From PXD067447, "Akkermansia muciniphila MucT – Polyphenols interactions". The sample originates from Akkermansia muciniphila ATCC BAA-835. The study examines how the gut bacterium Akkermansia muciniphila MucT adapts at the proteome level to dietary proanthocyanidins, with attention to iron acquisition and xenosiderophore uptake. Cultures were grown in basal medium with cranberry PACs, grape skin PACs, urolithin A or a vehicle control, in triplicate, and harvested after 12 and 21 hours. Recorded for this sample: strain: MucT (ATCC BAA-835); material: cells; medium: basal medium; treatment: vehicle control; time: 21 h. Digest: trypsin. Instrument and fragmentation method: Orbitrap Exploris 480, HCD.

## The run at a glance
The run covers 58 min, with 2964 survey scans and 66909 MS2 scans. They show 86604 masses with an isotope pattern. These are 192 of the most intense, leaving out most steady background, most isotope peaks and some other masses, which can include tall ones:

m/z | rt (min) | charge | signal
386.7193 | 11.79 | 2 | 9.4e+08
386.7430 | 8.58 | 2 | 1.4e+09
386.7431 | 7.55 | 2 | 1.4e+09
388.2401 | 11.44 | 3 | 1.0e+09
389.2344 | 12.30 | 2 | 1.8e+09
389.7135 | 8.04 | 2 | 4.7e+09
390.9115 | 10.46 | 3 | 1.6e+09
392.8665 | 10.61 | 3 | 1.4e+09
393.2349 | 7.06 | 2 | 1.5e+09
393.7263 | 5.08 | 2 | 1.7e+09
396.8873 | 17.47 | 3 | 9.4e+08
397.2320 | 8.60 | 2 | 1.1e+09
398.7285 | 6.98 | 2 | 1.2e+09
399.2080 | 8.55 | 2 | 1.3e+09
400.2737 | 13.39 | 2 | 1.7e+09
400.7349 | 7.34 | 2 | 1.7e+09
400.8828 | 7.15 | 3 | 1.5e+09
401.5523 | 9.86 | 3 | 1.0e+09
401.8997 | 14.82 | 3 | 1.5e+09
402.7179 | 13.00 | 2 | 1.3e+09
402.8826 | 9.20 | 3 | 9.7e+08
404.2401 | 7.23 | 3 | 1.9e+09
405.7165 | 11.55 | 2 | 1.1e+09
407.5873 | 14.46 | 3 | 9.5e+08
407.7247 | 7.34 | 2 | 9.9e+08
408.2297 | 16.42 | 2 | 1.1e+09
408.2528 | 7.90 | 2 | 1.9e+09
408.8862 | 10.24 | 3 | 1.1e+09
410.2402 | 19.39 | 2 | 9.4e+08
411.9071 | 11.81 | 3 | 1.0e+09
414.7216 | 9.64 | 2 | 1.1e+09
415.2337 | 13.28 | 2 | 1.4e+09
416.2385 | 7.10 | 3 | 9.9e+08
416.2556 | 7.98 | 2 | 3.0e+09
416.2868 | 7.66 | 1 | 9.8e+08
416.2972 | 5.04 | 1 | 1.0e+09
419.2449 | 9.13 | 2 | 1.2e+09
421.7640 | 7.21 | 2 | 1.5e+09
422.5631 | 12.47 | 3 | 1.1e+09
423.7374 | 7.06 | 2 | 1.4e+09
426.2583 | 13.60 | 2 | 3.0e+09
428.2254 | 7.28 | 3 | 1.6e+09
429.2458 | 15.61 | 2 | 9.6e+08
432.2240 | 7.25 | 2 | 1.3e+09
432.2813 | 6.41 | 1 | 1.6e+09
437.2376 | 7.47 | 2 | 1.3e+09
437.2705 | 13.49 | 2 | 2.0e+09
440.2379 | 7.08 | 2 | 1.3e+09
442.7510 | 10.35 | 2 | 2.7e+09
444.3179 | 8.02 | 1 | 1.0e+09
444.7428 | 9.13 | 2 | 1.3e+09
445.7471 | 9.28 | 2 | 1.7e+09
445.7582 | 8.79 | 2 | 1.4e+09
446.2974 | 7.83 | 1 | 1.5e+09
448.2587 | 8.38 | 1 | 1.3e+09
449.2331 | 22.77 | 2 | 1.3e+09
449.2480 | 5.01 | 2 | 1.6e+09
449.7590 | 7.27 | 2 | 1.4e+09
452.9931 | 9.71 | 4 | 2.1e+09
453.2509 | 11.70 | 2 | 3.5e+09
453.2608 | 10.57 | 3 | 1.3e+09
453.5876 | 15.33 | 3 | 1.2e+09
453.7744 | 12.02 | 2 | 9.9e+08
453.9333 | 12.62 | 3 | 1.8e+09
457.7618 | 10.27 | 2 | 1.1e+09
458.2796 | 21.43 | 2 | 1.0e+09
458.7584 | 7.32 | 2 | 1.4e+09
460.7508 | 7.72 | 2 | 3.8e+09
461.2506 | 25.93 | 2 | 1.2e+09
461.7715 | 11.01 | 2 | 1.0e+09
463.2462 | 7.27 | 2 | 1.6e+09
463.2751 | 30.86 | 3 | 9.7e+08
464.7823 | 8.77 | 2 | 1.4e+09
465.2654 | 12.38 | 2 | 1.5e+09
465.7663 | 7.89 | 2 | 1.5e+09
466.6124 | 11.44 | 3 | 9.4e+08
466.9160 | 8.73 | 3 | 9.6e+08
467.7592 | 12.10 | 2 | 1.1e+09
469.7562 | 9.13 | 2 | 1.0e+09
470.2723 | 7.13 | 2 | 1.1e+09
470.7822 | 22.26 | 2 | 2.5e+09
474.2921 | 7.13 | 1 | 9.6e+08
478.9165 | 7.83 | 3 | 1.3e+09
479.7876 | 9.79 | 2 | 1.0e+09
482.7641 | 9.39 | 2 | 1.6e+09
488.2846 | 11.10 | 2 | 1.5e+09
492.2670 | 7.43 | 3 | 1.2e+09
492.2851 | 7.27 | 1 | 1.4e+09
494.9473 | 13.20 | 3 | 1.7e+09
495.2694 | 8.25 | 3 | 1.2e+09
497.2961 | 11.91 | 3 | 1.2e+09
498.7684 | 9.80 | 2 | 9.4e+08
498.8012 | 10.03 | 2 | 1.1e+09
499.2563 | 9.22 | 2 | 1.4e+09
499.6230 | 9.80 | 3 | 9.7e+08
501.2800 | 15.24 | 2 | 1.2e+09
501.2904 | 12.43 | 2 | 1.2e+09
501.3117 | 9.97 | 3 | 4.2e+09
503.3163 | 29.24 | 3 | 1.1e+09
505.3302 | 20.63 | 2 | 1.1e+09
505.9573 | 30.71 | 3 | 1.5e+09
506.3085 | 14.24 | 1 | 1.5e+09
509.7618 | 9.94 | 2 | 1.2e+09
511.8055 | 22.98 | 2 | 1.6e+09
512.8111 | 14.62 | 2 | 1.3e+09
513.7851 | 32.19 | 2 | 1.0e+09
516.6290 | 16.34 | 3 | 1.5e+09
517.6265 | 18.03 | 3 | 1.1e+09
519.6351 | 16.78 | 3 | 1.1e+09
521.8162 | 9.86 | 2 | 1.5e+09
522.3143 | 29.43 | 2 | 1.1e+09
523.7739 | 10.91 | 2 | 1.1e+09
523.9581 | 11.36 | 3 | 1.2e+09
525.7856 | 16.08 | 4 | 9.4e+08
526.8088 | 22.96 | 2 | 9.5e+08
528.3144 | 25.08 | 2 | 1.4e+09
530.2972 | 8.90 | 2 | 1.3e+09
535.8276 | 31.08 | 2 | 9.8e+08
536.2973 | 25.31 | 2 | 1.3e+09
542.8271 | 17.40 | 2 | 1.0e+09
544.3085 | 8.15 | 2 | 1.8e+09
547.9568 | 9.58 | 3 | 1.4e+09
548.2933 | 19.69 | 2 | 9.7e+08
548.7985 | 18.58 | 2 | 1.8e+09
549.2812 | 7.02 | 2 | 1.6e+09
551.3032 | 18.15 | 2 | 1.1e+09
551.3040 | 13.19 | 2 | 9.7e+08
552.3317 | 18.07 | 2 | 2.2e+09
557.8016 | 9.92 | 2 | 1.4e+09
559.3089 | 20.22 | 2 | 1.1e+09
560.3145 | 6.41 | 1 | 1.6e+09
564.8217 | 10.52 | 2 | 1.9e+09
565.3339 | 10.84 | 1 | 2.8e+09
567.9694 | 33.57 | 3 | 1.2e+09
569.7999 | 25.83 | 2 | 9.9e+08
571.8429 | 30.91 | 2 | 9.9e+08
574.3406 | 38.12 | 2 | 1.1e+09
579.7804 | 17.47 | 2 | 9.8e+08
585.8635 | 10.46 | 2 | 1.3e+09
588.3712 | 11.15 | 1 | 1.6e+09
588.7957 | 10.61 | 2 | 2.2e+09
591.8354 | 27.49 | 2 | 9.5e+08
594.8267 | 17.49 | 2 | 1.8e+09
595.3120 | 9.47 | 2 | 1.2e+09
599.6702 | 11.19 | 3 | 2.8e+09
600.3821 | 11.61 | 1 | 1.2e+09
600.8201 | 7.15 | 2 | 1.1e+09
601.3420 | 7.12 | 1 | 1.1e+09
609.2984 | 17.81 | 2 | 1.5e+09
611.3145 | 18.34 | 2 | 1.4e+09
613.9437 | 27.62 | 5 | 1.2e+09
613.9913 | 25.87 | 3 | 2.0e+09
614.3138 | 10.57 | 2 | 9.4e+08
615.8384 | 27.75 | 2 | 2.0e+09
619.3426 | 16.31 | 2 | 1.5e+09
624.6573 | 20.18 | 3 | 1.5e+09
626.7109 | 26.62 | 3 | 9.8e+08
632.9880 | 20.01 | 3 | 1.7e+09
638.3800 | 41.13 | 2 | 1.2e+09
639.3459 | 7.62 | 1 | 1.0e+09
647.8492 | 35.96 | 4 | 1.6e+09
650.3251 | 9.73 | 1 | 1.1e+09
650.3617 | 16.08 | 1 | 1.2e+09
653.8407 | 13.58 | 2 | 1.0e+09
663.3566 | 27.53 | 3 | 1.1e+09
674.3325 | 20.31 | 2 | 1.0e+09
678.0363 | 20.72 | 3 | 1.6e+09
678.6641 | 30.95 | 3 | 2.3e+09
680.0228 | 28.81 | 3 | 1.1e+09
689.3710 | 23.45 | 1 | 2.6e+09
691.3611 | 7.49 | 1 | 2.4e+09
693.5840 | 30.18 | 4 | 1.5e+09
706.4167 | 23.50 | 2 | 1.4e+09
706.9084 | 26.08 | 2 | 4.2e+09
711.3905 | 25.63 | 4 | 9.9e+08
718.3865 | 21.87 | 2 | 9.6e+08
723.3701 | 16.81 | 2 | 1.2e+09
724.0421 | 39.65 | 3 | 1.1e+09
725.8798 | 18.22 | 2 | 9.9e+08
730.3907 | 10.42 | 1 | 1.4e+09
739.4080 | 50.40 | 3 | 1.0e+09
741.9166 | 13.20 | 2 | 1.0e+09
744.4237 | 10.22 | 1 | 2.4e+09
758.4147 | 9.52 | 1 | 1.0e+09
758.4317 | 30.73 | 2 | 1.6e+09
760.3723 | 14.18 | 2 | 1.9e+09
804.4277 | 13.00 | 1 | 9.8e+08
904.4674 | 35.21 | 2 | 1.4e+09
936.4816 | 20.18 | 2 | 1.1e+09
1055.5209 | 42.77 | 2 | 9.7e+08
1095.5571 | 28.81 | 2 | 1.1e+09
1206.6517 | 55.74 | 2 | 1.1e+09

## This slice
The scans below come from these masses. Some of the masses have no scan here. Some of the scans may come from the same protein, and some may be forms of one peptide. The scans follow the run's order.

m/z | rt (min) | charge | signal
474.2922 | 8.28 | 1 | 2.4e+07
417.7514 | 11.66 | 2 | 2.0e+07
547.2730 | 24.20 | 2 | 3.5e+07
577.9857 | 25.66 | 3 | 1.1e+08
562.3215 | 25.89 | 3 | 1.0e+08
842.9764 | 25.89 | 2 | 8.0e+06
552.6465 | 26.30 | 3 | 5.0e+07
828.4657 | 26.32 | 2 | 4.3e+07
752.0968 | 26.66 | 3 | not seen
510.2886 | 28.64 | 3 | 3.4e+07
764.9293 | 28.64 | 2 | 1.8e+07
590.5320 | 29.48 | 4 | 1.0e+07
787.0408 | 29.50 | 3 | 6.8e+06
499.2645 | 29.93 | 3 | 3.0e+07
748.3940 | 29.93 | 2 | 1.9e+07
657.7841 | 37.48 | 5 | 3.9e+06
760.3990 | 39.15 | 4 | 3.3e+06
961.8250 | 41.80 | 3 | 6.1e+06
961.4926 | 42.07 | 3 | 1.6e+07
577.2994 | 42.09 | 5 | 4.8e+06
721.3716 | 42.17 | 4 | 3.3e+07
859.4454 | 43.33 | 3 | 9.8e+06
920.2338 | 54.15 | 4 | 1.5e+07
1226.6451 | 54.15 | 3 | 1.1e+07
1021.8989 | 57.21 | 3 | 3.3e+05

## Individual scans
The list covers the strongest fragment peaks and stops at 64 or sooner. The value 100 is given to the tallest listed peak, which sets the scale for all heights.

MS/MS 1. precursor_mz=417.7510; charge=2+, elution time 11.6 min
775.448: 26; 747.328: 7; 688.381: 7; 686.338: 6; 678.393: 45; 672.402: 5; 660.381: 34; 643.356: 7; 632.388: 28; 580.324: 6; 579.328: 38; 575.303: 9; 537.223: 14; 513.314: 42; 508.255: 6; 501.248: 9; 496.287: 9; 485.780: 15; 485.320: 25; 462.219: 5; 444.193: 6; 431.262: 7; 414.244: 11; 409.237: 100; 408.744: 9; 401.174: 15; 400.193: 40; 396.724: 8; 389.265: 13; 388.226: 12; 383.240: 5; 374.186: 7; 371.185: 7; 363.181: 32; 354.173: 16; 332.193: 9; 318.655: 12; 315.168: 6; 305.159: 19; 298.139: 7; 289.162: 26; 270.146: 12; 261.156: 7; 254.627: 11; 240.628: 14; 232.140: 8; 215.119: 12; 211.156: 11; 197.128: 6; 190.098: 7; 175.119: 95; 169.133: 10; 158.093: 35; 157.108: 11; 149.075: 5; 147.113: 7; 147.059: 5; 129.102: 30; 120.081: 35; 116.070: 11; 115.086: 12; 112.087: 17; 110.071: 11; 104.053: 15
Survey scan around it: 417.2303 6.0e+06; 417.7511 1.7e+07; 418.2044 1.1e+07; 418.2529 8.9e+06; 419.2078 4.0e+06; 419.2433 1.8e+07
Peak annotations: 175.12 [y1]; 579.33 [y5]; 678.39 [y6]; 414.24 [b4]; 513.31 [b5]; 660.38 [b6]; 157.11 [y1-H2O]; 158.09 [y1-NH3]; 305.16 [y2-NH3]; 496.29 [b5-NH3]; 643.36 [b6-NH3]; 485.32 [a5]; 632.39 [a6]; 408.74 [precursor-H2O++]; 409.24 [precursor-NH3++]; 112.09 [Imm-R-NH3]; 120.08 [Imm-F]
Likeliest peptide: RVASVFR
Estimated probability: 99%
Also possible: -
From: Phosphate acetyltransferase (Amuc_1428, B2UKX7)

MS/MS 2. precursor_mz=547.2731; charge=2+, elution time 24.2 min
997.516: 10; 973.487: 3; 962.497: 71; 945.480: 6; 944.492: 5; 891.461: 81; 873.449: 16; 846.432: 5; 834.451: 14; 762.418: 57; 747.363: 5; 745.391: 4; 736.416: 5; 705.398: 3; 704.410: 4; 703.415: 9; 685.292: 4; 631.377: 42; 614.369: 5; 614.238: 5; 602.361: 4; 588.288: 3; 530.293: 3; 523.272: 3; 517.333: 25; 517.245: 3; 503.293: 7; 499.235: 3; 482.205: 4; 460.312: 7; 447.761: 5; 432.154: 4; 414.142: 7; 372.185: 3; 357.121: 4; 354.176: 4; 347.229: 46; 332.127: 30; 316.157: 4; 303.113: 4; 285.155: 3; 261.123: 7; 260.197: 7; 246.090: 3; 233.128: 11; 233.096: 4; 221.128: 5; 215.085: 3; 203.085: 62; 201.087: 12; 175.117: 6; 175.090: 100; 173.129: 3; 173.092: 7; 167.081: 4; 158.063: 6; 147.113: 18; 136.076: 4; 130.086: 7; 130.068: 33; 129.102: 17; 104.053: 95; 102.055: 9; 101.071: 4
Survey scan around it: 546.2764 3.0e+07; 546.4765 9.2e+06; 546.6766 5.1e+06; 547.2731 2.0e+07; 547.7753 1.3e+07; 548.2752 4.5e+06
Peak annotations: 147.11 [y1]; 260.20 [y2]; 347.23 [y3]; 460.31 [y4]; 517.33 [y5]; 631.38 [y6]; 762.42 [y7]; 891.46 [y8]; 962.50 [y9]; 203.09 [b2]; 332.13 [b3]; 129.10 [y1-H2O]; 130.09 [y1-NH3]; 745.39 [y7-NH3]; 873.45 [y8-H2O]; 944.49 [y9-H2O]; 175.09 [a2]; 173.09 [internal AE-CO]; 201.09 [internal AE]; 246.09 [internal MN]; 285.16 [internal NGI]; 303.11 [internal MNG]; 372.19 [internal NGIS]; 432.15 [internal EMNG]; 102.06 [Imm-E]; 104.05 [Imm-M]
Likeliest peptide: MAEMNGISLK
Estimated probability: 99%
Also possible: -
From: Phosphate acetyltransferase (Amuc_1428, B2UKX7)

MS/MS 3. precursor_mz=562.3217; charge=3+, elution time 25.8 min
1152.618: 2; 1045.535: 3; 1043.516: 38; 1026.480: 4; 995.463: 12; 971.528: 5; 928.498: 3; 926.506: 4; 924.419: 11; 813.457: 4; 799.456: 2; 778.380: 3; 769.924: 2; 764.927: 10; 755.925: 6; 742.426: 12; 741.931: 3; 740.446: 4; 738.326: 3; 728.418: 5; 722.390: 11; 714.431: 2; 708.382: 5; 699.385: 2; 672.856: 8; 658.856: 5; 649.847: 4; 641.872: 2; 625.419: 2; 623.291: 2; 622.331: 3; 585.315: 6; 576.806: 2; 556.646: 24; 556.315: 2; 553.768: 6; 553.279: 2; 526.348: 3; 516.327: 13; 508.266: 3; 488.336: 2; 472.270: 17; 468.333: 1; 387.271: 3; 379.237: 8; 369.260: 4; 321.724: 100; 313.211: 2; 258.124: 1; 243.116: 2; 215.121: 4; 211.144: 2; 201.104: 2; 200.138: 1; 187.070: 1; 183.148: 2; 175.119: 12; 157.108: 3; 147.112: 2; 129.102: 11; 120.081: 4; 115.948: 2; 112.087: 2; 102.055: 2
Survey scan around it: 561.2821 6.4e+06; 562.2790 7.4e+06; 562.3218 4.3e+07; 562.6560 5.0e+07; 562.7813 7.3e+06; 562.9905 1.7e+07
Peak annotations: 175.12 [y1]; 387.27 [y3]; 321.72 [y5++]; 379.24 [y6++]; 472.27 [y8++]; 585.32 [y10++]; 658.86 [y11++]; 708.38 [y12++]; 764.93 [y13++]; 369.26 [b3]; 516.33 [b4]; 742.43 [b6]; 928.50 [b8]; 1043.52 [b9]; 649.85 [b11++]; 699.39 [b12++]; 755.93 [b13++]; 157.11 [y1-H2O]; 526.35 [y4-NH3]; 625.42 [y5-NH3]; 313.21 [y5-NH3++]; 740.45 [y6-NH3]; 926.51 [y8-NH3]; 576.81 [y10-NH3++]; 1026.48 [b9-NH3]; 488.34 [a4]; 714.43 [a6]; 556.32 [precursor-H2O+++]; 556.65 [precursor-NH3+++]; 187.07 [internal EG]; 468.33 [internal VRVL]; 102.06 [Imm-E]; 112.09 [Imm-R-NH3]; 120.08 [Imm-F]
Likeliest peptide: RIVFPEGEDVRVLR
Estimated probability: 99%
Also possible: -
From: Phosphate acetyltransferase (Amuc_1428, B2UKX7)
Looks chimeric with: KASVDDWFR [z=2] - 200.14 [b2]; 508.27 [y3]; 623.29 [y4]; 924.42 [y7]; 995.46 [y8]

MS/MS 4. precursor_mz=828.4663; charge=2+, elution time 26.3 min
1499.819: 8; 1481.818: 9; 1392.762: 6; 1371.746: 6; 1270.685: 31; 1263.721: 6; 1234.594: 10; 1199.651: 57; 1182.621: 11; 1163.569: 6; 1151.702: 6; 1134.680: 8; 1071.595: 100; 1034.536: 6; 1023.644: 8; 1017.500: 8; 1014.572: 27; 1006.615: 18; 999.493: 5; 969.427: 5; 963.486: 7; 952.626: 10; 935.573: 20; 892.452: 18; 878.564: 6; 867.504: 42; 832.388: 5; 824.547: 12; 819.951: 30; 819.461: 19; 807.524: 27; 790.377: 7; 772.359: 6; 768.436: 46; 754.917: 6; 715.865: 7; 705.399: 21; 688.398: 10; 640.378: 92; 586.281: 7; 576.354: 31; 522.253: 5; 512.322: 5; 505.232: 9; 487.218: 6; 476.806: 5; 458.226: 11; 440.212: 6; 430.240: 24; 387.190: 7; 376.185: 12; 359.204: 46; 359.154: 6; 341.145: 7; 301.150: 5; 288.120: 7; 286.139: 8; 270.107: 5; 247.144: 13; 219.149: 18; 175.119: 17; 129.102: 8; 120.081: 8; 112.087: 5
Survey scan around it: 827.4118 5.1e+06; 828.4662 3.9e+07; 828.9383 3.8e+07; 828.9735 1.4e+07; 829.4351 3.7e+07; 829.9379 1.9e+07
Peak annotations: 175.12 [y1]; 824.55 [y7]; 476.81 [y9++]; 1023.64 [y10]; 512.32 [y10++]; 1151.70 [y11]; 576.35 [y11++]; 705.40 [y13++]; 247.14 [b2]; 376.19 [b3]; 505.23 [b4]; 832.39 [b8]; 1481.82 [b14]; 807.52 [y7-NH3]; 878.56 [y8-NH3]; 935.57 [y9-NH3]; 1006.62 [y10-NH3]; 1134.68 [y11-NH3]; 1263.72 [y12-NH3]; 1392.76 [y13-NH3]; 487.22 [b4-H2O]; 219.15 [a2]; 819.46 [precursor-H2O++]; 819.95 [precursor-NH3++]; 112.09 [Imm-R-NH3]; 120.08 [Imm-F]
Likeliest peptide: FVEEQAGAPILLGRR
Estimated probability: 99%
Also possible: -
From: Phosphate acetyltransferase (Amuc_1428, B2UKX7)
Looks chimeric with: VGETAQGFVQPLAPSR [z=2] - 286.14 [b3]; 359.20 [y3]; 387.19 [b4]; 430.24 [y4]; 458.23 [b5]; 586.28 [b6]; 640.38 [y6]; 768.44 [y7]; 790.38 [b8]; 867.50 [y8]; 1014.57 [y9]; 1017.50 [b10]; 1071.60 [y10]; 1199.65 [y11]; 1270.69 [y12]; 1371.75 [y13]

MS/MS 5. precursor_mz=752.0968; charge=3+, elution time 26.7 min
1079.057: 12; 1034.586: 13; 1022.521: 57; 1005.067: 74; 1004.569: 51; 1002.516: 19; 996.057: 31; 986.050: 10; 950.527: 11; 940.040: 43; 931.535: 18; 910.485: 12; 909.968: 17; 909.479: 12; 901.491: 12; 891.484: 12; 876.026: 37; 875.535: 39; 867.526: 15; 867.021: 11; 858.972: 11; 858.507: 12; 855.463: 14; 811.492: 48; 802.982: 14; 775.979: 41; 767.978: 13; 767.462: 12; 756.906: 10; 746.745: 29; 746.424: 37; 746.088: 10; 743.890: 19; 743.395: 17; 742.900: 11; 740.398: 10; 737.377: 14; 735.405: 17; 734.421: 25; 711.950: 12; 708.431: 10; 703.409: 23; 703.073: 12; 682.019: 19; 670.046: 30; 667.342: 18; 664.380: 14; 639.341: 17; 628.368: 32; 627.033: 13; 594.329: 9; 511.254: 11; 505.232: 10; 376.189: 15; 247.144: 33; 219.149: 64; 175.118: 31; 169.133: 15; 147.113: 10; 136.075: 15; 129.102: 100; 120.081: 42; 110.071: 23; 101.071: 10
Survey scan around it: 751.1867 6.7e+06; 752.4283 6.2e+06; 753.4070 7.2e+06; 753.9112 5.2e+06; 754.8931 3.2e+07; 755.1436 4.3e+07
Against scan 4, the neutral mass is about 598.35 Da heavier. Shared peaks include that scan's b2, b3, b4 and y1. Shifted by that mass, divided by the ion's charge: scan 4's y9++ to 775.98 (y14++ here), y10++ to 811.49 (y15++ here), y11++ to 875.54 (y16++ here), y13++ to 1004.57 (y18++ here).
Peak annotations: 175.12 [y1]; 711.95 [y12++]; 775.98 [y14++]; 811.49 [y15++]; 875.54 [y16++]; 940.04 [y17++]; 627.03 [y17+++]; 1004.57 [y18++]; 670.05 [y18+++]; 703.07 [y19+++]; 247.14 [b2]; 376.19 [b3]; 505.23 [b4]; 767.46 [y14-NH3++]; 802.98 [y15-NH3++]; 867.02 [y16-NH3++]; 931.54 [y17-NH3++]; 996.06 [y18-NH3++]; 219.15 [a2]; 746.09 [precursor-H2O+++]; 746.42 [precursor-NH3+++]; 101.07 [Imm-Q]; 120.08 [Imm-F]; 703.41 [y19+++ 13C]; 867.53 [y16-NH3++ 13C]; 1005.07 [y18++ 13C]
Likeliest peptide: FVEEQAGAPILLGRREVITR
Estimated probability: 90%
Also possible: -
From: Phosphate acetyltransferase (Amuc_1428, B2UKX7)

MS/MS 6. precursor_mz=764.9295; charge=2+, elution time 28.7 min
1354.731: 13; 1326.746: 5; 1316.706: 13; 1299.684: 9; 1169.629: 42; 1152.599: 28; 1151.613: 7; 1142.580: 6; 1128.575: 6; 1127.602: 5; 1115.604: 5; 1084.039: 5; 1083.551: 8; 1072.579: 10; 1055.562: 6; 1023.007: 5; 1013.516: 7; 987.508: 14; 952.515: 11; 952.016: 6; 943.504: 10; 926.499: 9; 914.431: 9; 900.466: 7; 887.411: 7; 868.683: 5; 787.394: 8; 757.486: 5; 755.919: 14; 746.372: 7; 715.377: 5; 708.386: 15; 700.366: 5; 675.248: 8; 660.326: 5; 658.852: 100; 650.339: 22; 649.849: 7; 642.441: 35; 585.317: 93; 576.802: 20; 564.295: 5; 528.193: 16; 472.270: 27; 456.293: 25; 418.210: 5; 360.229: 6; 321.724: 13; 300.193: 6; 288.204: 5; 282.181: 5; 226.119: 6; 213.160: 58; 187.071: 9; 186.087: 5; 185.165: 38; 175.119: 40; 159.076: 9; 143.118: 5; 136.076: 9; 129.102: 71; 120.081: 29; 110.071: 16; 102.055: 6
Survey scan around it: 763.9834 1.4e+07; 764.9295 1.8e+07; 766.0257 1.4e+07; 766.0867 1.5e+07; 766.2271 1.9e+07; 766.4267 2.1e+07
Relative to scan 3, the neutral mass is about 156.10 Da lighter. Shared peaks include scan 3's y1, y8++, y10++, y11++ and y12++. Moved by the same mass: scan 3's b3 to 213.16 (b2 here), b4 to 360.23 (b3 here), b9 to 887.41 (b8 here).
Peak annotations: 175.12 [y1]; 288.20 [y2]; 642.44 [y5]; 472.27 [y8++]; 1072.58 [y9]; 1169.63 [y10]; 585.32 [y10++]; 1316.71 [y11]; 658.85 [y11++]; 708.39 [y12++]; 213.16 [b2]; 360.23 [b3]; 887.41 [b8]; 1142.58 [b10]; 1354.73 [b12]; 926.50 [y8-NH3]; 1151.61 [y10-H2O]; 1152.60 [y10-NH3]; 576.80 [y10-NH3++]; 649.85 [y11-H2O++]; 650.34 [y11-NH3++]; 185.17 [a2]; 1326.75 [a12]; 755.92 [precursor-H2O++]; 159.08 [internal EG-CO]; 187.07 [internal EG]; 528.19 [internal PEGED]; 102.06 [Imm-E]; 120.08 [Imm-F]
Likeliest peptide: IVFPEGEDVRVLR
Estimated probability: 99%
Also possible: -
From: Phosphate acetyltransferase (Amuc_1428, B2UKX7)

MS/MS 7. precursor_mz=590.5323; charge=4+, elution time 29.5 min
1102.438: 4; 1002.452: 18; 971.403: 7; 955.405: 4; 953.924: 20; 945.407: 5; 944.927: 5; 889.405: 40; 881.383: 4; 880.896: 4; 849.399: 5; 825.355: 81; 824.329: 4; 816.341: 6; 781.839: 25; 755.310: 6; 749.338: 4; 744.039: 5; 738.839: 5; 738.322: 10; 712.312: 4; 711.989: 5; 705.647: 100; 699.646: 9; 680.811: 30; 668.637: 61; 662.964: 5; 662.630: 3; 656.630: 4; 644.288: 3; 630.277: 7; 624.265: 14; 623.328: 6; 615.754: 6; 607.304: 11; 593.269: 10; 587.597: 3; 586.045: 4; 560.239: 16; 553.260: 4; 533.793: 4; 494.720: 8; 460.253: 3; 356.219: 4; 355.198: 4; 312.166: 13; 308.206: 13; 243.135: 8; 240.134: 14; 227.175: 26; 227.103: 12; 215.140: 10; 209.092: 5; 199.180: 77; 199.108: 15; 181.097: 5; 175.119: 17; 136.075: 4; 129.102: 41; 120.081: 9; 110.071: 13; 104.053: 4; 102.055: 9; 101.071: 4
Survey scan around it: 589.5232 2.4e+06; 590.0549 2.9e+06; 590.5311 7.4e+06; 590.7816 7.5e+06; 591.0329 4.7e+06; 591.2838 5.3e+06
Peak annotations: 175.12 [y1]; 623.33 [y4]; 312.17 [y4++]; 494.72 [y7++]; 560.24 [y8++]; 624.27 [y9++]; 680.81 [y10++]; 738.32 [y11++]; 781.84 [y12++]; 825.36 [y13++]; 889.41 [y14++]; 593.27 [y14+++]; 953.92 [y15++]; 1002.45 [y16++]; 668.64 [y16+++]; 749.34 [y18+++]; 227.18 [b2]; 356.22 [b3]; 824.33 [y6-NH3]; 971.40 [y7-NH3]; 1102.44 [y8-NH3]; 615.75 [y9-NH3++]; 880.90 [y14-NH3++]; 944.93 [y15-H2O++]; 945.41 [y15-NH3++]; 199.18 [a2]; 199.11 [internal EP-CO]; 209.09 [internal EP-H2O]; 215.14 [internal IE-CO]; 227.10 [internal EP]; 243.14 [internal IE]; 355.20 [internal PEK]; 644.29 [internal PEKSSD]; 101.07 [Imm-Q]; 102.06 [Imm-E]; 104.05 [Imm-M]; 120.08 [Imm-F]; 136.08 [Imm-Y]
Likeliest peptide: IIEPEKSSDLQMFCDRYER
Estimated probability: 99%
Also possible: -
From: Phosphate acetyltransferase (Amuc_1428, B2UKX7)

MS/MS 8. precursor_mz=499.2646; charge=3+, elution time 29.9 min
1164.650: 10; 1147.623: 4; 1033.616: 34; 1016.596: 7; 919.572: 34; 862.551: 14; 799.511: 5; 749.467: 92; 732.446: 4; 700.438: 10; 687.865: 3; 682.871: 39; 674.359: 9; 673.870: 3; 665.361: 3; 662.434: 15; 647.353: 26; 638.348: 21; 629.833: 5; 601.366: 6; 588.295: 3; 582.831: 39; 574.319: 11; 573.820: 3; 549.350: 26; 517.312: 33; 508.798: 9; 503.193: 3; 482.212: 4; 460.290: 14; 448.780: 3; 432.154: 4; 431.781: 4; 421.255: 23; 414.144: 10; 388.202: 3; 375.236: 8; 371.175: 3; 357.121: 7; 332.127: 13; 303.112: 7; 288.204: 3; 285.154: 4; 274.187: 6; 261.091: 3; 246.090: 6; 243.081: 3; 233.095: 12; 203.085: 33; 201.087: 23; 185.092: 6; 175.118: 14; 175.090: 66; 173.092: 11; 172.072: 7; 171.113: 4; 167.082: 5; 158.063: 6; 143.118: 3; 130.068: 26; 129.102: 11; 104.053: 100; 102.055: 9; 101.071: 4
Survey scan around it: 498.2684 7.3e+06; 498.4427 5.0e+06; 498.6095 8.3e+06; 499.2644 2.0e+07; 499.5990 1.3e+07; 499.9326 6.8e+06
Compared with scan 2, this peptide measures about 402.24 Da heavier. Recurring here: scan 2's b2 and b3. Shifted by that mass: scan 2's y1 to 549.35 (y4 here), y2 to 662.43 (y5 here), y3 to 749.47 (y6 here), y4 to 862.55 (y7 here), y5 to 919.57 (y8 here).
Peak annotations: 175.12 [y1]; 274.19 [y2]; 421.26 [y3]; 549.35 [y4]; 662.43 [y5]; 749.47 [y6]; 375.24 [y6++]; 862.55 [y7]; 431.78 [y7++]; 919.57 [y8]; 460.29 [y8++]; 1033.62 [y9]; 517.31 [y9++]; 1164.65 [y10]; 582.83 [y10++]; 647.35 [y11++]; 682.87 [y12++]; 203.09 [b2]; 332.13 [b3]; 732.45 [y6-NH3]; 1016.60 [y9-NH3]; 508.80 [y9-NH3++]; 1147.62 [y10-NH3]; 573.82 [y10-H2O++]; 574.32 [y10-NH3++]; 638.35 [y11-H2O++]; 673.87 [y12-H2O++]; 674.36 [y12-NH3++]; 175.09 [a2]; 143.12 [internal GI-CO]; 171.11 [internal GI]; 172.07 [internal NG]; 173.09 [internal AE-CO]; 201.09 [internal AE]; 233.10 [internal EM-CO]; 243.08 [internal EM-H2O]; 246.09 [internal MN]; 261.09 [internal EM]; 285.15 [internal NGI]; 303.11 [internal MNG]; 432.15 [internal EMNG]; 102.06 [Imm-E]; 104.05 [Imm-M]
Likeliest peptide: MAEMNGISLKFVR
Estimated probability: 99%
Also possible: -
From: Phosphate acetyltransferase (Amuc_1428, B2UKX7)

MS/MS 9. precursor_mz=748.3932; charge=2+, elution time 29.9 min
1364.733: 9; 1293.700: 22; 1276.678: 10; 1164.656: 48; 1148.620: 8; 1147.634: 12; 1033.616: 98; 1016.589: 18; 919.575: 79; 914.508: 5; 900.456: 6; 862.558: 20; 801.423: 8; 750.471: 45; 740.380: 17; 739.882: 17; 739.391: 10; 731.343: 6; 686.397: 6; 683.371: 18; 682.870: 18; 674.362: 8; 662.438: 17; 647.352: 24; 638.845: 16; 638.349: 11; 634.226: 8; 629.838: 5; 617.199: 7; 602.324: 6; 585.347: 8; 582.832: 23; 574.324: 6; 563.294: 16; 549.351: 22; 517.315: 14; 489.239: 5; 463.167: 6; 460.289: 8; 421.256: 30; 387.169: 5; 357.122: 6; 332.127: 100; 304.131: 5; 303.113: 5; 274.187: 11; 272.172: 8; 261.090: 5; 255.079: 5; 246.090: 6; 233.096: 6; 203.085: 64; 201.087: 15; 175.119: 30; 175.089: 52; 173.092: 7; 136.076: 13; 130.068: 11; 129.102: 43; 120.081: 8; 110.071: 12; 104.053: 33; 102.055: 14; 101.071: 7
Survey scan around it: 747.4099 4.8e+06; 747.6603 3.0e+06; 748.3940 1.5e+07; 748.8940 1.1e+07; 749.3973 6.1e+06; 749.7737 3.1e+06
The same neutral mass as scan 8, in a different charge state and at about the same time. The peaks in common include that scan's y8, y8++, y9, y9++, y10, y10++, y11++ and y12++.
Peak annotations: 175.12 [y1]; 274.19 [y2]; 421.26 [y3]; 549.35 [y4]; 662.44 [y5]; 862.56 [y7]; 919.58 [y8]; 460.29 [y8++]; 1033.62 [y9]; 517.32 [y9++]; 1164.66 [y10]; 582.83 [y10++]; 1293.70 [y11]; 647.35 [y11++]; 1364.73 [y12]; 682.87 [y12++]; 203.09 [b2]; 332.13 [b3]; 463.17 [b4]; 634.23 [b6]; 1016.59 [y9-NH3]; 1147.63 [y10-NH3]; 574.32 [y10-NH3++]; 1276.68 [y11-NH3]; 638.35 [y11-H2O++]; 638.85 [y11-NH3++]; 674.36 [y12-NH3++]; 617.20 [b6-NH3]; 175.09 [a2]; 304.13 [a3]; 739.39 [precursor-H2O++]; 739.88 [precursor-NH3++]; 173.09 [internal AE-CO]; 201.09 [internal AE]; 233.10 [internal EM-CO]; 246.09 [internal MN]; 261.09 [internal EM]; 303.11 [internal MNG]; 102.06 [Imm-E]; 104.05 [Imm-M]; 120.08 [Imm-F]; 683.37 [y12++ 13C]; 740.38 [precursor-NH3++ 13C]
Likeliest peptide: MAEMNGISLKFVR
Estimated probability: 99%
Also possible: -
From: Phosphate acetyltransferase (Amuc_1428, B2UKX7)

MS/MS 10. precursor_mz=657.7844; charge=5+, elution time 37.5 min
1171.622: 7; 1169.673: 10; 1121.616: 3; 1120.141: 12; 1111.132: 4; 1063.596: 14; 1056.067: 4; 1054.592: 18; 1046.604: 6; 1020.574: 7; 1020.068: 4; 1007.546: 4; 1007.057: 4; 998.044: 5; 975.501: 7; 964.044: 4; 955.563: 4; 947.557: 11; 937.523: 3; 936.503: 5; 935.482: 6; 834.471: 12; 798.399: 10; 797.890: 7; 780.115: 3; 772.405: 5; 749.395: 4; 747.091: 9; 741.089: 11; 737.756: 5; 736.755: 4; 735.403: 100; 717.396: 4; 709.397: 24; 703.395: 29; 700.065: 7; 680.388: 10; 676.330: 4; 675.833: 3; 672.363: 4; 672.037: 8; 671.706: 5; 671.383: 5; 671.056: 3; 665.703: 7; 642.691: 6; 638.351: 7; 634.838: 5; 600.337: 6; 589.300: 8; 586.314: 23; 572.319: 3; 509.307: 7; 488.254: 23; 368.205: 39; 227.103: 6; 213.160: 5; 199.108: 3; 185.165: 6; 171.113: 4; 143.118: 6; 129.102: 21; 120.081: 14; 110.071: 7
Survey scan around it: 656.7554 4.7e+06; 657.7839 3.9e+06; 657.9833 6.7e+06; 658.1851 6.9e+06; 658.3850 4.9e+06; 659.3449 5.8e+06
Peak annotations: 509.31 [y4]; 638.35 [y5]; 735.40 [y6]; 368.21 [y6++]; 834.47 [y7]; 947.56 [y8]; 171.11 [b2]; 975.50 [b8]; 488.25 [b8++]; 1171.62 [b10]; 586.31 [b10++]; 634.84 [b11++]; 642.69 [b17+++]; 1020.07 [b18++]; 680.39 [b18+++]; 1063.60 [b19++]; 709.40 [b19+++]; 1120.14 [b20++]; 747.09 [b20+++]; 1169.67 [b21++]; 780.12 [b21+++]; 129.10 [y1-H2O]; 717.40 [y6-H2O]; 1054.59 [b19-H2O++]; 1111.13 [b20-H2O++]; 143.12 [a2]; 185.17 [internal IV-CO]; 199.11 [internal PT]; 213.16 [internal IV]; 227.10 [internal PE]; 589.30 [internal PEFSK]; 120.08 [Imm-F]; 1020.57 [b18++ 13C]
Likeliest peptide: AVNKYRQDPVPTKPLFAISIVLVPEFSKK
Estimated probability: 90%
Also possible: -
From: Phosphate acetyltransferase (Amuc_1428, B2UKX7)

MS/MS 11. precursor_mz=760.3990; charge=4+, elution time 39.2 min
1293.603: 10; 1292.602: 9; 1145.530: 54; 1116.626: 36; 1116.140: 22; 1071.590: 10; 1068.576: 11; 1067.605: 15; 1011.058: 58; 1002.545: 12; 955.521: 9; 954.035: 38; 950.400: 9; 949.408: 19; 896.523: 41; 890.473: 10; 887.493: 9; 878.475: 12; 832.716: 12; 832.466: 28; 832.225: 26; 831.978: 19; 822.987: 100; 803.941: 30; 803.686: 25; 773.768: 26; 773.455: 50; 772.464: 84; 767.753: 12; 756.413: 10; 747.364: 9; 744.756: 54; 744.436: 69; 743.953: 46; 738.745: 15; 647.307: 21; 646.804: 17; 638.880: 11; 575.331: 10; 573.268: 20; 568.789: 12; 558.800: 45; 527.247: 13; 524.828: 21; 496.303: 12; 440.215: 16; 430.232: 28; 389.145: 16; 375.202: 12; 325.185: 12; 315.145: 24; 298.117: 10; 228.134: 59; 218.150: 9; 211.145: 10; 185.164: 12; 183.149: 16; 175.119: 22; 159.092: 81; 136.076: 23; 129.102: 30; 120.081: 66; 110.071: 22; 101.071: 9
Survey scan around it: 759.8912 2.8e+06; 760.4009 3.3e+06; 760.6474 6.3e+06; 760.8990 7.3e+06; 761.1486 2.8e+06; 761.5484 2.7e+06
Peak annotations: 175.12 [y1]; 524.83 [y8++]; 638.88 [y10++]; 743.95 [y12++]; 496.30 [y12+++]; 772.46 [y13++]; 822.99 [y14++]; 896.52 [y15++]; 954.04 [y16++]; 1011.06 [y17++]; 1067.61 [y18++]; 389.15 [b3]; 1002.55 [y17-NH3++]; 183.15 [internal PL-CO]; 211.15 [internal PL]; 228.13 [internal LN]; 315.15 [internal WQ]; 325.19 [internal PLN]; 440.22 [internal PLND]; 101.07 [Imm-Q]; 110.07 [Imm-H]; 120.08 [Imm-F]; 159.09 [Imm-W]
Likeliest peptide: SDWQGFSPLNDFTGPLLDNLKRHPKR
Estimated probability: 90%
Also possible: -
From: Phosphate acetyltransferase (Amuc_1428, B2UKX7)

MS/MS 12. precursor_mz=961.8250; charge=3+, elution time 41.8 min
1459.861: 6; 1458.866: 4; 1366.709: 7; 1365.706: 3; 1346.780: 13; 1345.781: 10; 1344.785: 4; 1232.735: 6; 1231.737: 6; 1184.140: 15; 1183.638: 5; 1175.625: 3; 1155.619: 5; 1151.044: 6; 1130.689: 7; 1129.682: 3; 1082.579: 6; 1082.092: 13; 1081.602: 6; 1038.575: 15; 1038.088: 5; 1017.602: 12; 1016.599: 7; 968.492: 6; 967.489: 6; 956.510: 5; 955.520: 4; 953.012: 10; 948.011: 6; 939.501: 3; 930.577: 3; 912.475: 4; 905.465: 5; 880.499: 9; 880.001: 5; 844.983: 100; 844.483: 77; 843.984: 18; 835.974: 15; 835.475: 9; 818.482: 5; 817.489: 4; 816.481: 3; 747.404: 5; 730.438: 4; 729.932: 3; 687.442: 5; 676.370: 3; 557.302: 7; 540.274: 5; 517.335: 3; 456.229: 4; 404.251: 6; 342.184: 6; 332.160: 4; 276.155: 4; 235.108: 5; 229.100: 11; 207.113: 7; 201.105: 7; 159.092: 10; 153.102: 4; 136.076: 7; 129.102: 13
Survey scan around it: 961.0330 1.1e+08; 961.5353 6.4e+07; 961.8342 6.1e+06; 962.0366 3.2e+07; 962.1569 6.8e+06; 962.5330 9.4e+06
Peak annotations: 818.48 [y14++]; 1038.58 [y18++]; 1082.09 [y19++]; 1155.62 [y20++]; 1184.14 [y21++]; 129.10 [y1-H2O]; 1175.63 [y21-NH3++]; 159.09 [Imm-W]
Likeliest peptide: SDWQGFSPLN(deam)DFTGPLLDNLKRHPK
Estimated probability: 35%
Also possible: SDWQGFSPLNDFTGPLLDN(deam)LKRHPK [10%]; SDWQGFSPLNDFTGPLLDNLKRHPK picked at isotope +1 [5%]
From: Phosphate acetyltransferase (Amuc_1428, B2UKX7), if the peptide is right

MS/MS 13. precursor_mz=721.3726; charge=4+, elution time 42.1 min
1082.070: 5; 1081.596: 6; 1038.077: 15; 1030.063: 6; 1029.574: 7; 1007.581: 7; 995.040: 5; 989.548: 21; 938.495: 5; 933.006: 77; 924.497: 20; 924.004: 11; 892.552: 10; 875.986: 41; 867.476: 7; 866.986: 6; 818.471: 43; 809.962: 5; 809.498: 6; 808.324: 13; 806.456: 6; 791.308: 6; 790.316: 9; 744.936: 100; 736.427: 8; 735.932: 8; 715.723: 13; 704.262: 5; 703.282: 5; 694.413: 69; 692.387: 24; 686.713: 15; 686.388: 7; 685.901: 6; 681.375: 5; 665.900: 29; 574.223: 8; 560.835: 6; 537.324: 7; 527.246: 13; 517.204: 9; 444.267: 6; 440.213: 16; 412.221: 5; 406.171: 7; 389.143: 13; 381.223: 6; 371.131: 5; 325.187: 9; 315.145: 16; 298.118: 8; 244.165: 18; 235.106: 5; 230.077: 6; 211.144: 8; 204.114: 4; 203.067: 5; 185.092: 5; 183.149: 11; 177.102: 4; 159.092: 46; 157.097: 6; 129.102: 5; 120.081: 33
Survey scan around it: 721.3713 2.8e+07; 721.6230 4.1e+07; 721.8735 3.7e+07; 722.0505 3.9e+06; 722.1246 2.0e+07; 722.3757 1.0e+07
Against scan 11, the neutral mass is about 156.11 Da lighter. Shared peaks include that scan's b3. Moved by the same mass, divided by the ion's charge: that scan's y10++ to 560.84 (y9++ here), y12++ to 665.90 (y11++ here), y12+++ to 444.27 (y11+++ here), y13++ to 694.41 (y12++ here), y14++ to 744.94 (y13++ here).
Peak annotations: 244.17 [y2]; 381.22 [y3]; 537.32 [y4]; 892.55 [y7]; 1007.58 [y8]; 560.84 [y9++]; 665.90 [y11++]; 444.27 [y11+++]; 694.41 [y12++]; 744.94 [y13++]; 818.47 [y14++]; 875.99 [y15++]; 933.01 [y16++]; 989.55 [y17++]; 1038.08 [y18++]; 692.39 [y18+++]; 1081.60 [y19++]; 203.07 [b2]; 389.14 [b3]; 517.20 [b4]; 574.22 [b5]; 808.32 [b7]; 129.10 [y1-H2O]; 685.90 [y12-NH3++]; 735.93 [y13-H2O++]; 736.43 [y13-NH3++]; 809.96 [y14-NH3++]; 866.99 [y15-H2O++]; 867.48 [y15-NH3++]; 924.00 [y16-H2O++]; 924.50 [y16-NH3++]; 1029.57 [y18-NH3++]; 371.13 [b3-H2O]; 703.28 [b6-H2O]; 704.26 [b6-NH3]; 790.32 [b7-H2O]; 791.31 [b7-NH3]; 157.10 [internal SP-CO]; 183.15 [internal PL-CO]; 185.09 [internal SP]; 211.14 [internal PL]; 230.08 [internal ND]; 235.11 [internal FS]; 315.15 [internal WQ]; 325.19 [internal PLN]; 412.22 [internal SPLN]; 440.21 [internal PLND]; 120.08 [Imm-F]; 159.09 [Imm-W]
Likeliest peptide: SDWQGFSPLNDFTGPLLDNLKRHPK
Estimated probability: 99%
Also possible: -
From: Phosphate acetyltransferase (Amuc_1428, B2UKX7)

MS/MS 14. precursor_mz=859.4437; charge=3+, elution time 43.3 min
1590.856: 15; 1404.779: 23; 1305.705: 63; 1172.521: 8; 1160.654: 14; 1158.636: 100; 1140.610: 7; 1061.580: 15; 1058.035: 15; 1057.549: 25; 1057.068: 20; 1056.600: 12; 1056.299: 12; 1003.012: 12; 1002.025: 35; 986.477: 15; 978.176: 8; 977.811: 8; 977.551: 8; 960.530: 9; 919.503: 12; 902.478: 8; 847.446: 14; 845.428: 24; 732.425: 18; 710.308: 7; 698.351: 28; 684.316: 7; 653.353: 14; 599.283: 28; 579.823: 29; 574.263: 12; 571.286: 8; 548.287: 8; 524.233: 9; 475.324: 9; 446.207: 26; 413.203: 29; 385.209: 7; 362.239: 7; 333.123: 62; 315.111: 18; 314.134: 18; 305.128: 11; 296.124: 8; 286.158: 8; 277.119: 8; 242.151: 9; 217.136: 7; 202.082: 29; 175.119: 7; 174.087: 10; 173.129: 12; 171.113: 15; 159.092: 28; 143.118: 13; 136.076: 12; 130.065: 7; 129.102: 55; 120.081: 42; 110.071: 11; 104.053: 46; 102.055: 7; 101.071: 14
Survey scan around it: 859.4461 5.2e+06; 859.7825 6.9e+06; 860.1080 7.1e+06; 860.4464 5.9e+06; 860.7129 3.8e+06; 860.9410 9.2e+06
Peak annotations: 362.24 [y3]; 475.32 [y4]; 732.43 [y7]; 847.45 [y8]; 960.53 [y9]; 1061.58 [y10]; 1158.64 [y11]; 579.82 [y11++]; 1305.71 [y12]; 653.35 [y12++]; 1404.78 [y13]; 1590.86 [y14]; 1002.03 [y18++]; 202.08 [b2]; 333.12 [b3]; 446.21 [b4]; 574.26 [b5]; 129.10 [y1-H2O]; 1140.61 [y11-H2O]; 1057.55 [y19-NH3++]; 315.11 [b3-H2O]; 174.09 [a2]; 305.13 [a3]; 242.15 [internal LQ]; 296.12 [internal PSE-H2O]; 314.13 [internal PSE]; 413.20 [internal PSEV]; 599.28 [internal PSEVW]; 698.35 [internal PSEVWV]; 101.07 [Imm-Q]; 102.06 [Imm-E]; 104.05 [Imm-M]; 120.08 [Imm-F]; 159.09 [Imm-W]
Likeliest peptide: NSMLQPSEVWVFPTLDAADISKK
Estimated probability: 99%
Also possible: -
From: Phosphate acetyltransferase (Amuc_1428, B2UKX7)

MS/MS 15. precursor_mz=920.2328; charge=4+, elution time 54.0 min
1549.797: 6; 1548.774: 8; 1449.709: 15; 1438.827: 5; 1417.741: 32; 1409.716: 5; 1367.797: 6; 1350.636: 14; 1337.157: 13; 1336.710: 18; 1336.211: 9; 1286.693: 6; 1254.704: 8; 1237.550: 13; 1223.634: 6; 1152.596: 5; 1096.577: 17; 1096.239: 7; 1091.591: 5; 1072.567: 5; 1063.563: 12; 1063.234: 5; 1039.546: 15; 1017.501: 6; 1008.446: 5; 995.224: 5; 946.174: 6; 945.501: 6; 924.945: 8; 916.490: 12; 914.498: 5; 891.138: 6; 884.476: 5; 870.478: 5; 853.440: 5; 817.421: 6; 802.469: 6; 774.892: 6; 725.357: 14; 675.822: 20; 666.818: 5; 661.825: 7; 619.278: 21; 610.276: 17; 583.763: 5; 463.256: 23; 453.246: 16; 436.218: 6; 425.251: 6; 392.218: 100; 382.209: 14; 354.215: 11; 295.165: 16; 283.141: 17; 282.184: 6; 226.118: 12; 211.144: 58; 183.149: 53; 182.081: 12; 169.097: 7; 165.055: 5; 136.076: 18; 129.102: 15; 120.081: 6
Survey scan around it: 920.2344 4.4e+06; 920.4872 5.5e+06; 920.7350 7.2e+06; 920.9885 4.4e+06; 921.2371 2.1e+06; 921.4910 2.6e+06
Peak annotations: 182.08 [y1]; 295.17 [y2]; 392.22 [y3]; 463.26 [y4]; 1008.45 [b8]; 583.76 [b10++]; 1237.55 [b11]; 619.28 [b11++]; 1350.64 [b12]; 675.82 [b12++]; 1449.71 [b13]; 725.36 [b13++]; 1548.77 [b14]; 774.89 [b14++]; 924.95 [b17++]; 853.44 [b23+++]; 1336.21 [b24++]; 891.14 [b24+++]; 1417.74 [b25++]; 945.50 [b25+++]; 1039.55 [b28+++]; 1072.57 [b29+++]; 1096.24 [b30+++]; 610.28 [b11-H2O++]; 666.82 [b12-H2O++]; 1549.80 [b28-H2O++]; 169.10 [internal AP]; 183.15 [internal PL-CO]; 211.14 [internal PL]; 226.12 [internal PQ]; 282.18 [internal APL]; 283.14 [internal PQG]; 382.21 [internal PQGV]; 453.25 [internal PQGVA]; 120.08 [Imm-F]; 136.08 [Imm-Y]; 1096.58 [b30+++ 13C]; 1336.71 [b24++ 13C]
Likeliest peptide: LTDEDRMFGTALVVGNEAIKFHLLYPQGVAPLY
Estimated probability: 90%
Also possible: -
From: Phosphate acetyltransferase (Amuc_1428, B2UKX7)

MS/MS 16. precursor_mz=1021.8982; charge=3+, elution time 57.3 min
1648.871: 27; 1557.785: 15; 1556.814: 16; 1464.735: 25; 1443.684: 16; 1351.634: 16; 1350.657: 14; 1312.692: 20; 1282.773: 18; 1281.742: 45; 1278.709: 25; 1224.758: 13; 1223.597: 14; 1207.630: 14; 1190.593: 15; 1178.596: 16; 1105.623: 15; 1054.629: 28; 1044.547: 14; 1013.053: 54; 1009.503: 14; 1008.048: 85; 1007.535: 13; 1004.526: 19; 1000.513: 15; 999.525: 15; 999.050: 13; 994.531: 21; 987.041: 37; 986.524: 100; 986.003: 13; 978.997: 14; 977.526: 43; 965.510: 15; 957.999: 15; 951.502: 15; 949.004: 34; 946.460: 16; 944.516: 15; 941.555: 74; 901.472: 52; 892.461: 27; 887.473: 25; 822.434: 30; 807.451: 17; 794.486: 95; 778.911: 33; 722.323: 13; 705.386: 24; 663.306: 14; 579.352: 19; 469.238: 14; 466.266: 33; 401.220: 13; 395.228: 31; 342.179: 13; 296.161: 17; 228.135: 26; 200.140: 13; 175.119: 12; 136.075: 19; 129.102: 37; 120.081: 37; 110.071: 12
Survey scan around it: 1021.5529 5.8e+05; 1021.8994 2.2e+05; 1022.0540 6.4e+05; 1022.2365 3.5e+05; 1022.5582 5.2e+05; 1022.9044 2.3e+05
Peak annotations: 175.12 [y1]; 794.49 [y7]; 941.56 [y8]; 1054.63 [y9]; 1224.76 [y11]; 401.22 [b3]; 663.31 [b5]; 946.46 [b8]; 120.08 [Imm-F]; 136.08 [Imm-Y]
Likeliest peptide: LLC(pam)MMPSVYNYGLILGGLLFPIAQLPR
Estimated probability: 25%
Also possible: LIC(pam)MMPSVYNYGLILGGLLFPIAQLPR [10%]
Mass alone cannot separate the I and L versions.
From: Phosphate acetyltransferase (Amuc_1428, B2UKX7), if the peptide is right

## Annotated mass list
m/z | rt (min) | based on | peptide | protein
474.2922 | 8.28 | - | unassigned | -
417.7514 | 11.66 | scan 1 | RVASVFR | Phosphate acetyltransferase (B2UKX7)
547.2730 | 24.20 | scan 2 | MAEMNGISLK | Phosphate acetyltransferase (B2UKX7)
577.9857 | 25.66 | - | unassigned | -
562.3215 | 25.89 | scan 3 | RIVFPEGEDVRVLR | Phosphate acetyltransferase (B2UKX7)
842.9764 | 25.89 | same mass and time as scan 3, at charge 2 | RIVFPEGEDVRVLR | Phosphate acetyltransferase (B2UKX7)
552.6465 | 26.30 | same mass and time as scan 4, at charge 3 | FVEEQAGAPILLGRR | Phosphate acetyltransferase (B2UKX7)
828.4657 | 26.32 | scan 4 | FVEEQAGAPILLGRR | Phosphate acetyltransferase (B2UKX7)
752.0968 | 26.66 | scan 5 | FVEEQAGAPILLGRREVITR | Phosphate acetyltransferase (B2UKX7)
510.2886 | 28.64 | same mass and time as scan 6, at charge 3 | IVFPEGEDVRVLR | Phosphate acetyltransferase (B2UKX7)
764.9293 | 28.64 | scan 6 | IVFPEGEDVRVLR | Phosphate acetyltransferase (B2UKX7)
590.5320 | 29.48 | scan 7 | IIEPEKSSDLQMFCDRYER | Phosphate acetyltransferase (B2UKX7)
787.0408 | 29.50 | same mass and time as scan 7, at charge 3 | IIEPEKSSDLQMFCDRYER | Phosphate acetyltransferase (B2UKX7)
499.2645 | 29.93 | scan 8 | MAEMNGISLKFVR | Phosphate acetyltransferase (B2UKX7)
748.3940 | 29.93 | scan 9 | MAEMNGISLKFVR | Phosphate acetyltransferase (B2UKX7)
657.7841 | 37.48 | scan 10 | AVNKYRQDPVPTKPLFAISIVLVPEFSKK | Phosphate acetyltransferase (B2UKX7)
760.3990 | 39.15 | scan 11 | SDWQGFSPLNDFTGPLLDNLKRHPKR | Phosphate acetyltransferase (B2UKX7)
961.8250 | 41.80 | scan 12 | SDWQGFSPLN(deam)DFTGPLLDNLKRHPK (only a guess) | Phosphate acetyltransferase (B2UKX7), if the peptide is right
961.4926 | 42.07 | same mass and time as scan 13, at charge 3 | SDWQGFSPLNDFTGPLLDNLKRHPK | Phosphate acetyltransferase (B2UKX7)
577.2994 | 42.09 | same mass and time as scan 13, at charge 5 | SDWQGFSPLNDFTGPLLDNLKRHPK | Phosphate acetyltransferase (B2UKX7)
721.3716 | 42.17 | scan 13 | SDWQGFSPLNDFTGPLLDNLKRHPK | Phosphate acetyltransferase (B2UKX7)
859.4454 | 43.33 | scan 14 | NSMLQPSEVWVFPTLDAADISKK | Phosphate acetyltransferase (B2UKX7)
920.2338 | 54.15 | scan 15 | LTDEDRMFGTALVVGNEAIKFHLLYPQGVAPLY | Phosphate acetyltransferase (B2UKX7)
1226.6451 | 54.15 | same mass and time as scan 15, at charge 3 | LTDEDRMFGTALVVGNEAIKFHLLYPQGVAPLY | Phosphate acetyltransferase (B2UKX7)
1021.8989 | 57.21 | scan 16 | LLC(pam)MMPSVYNYGLILGGLLFPIAQLPR (only a guess) | Phosphate acetyltransferase (B2UKX7), if the peptide is right

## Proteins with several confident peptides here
- Scans 1, 2, 3, 4, 5, 6, 7, 8, 9, 10, 11, 13, 14 and 15: 13 peptides of Phosphate acetyltransferase (Amuc_1428, B2UKX7). These scans cover residues 2-40, 45-96, 139-174, 281-303 and 331-363 of its 363 residues. Scans 12 and 16 may belong here too.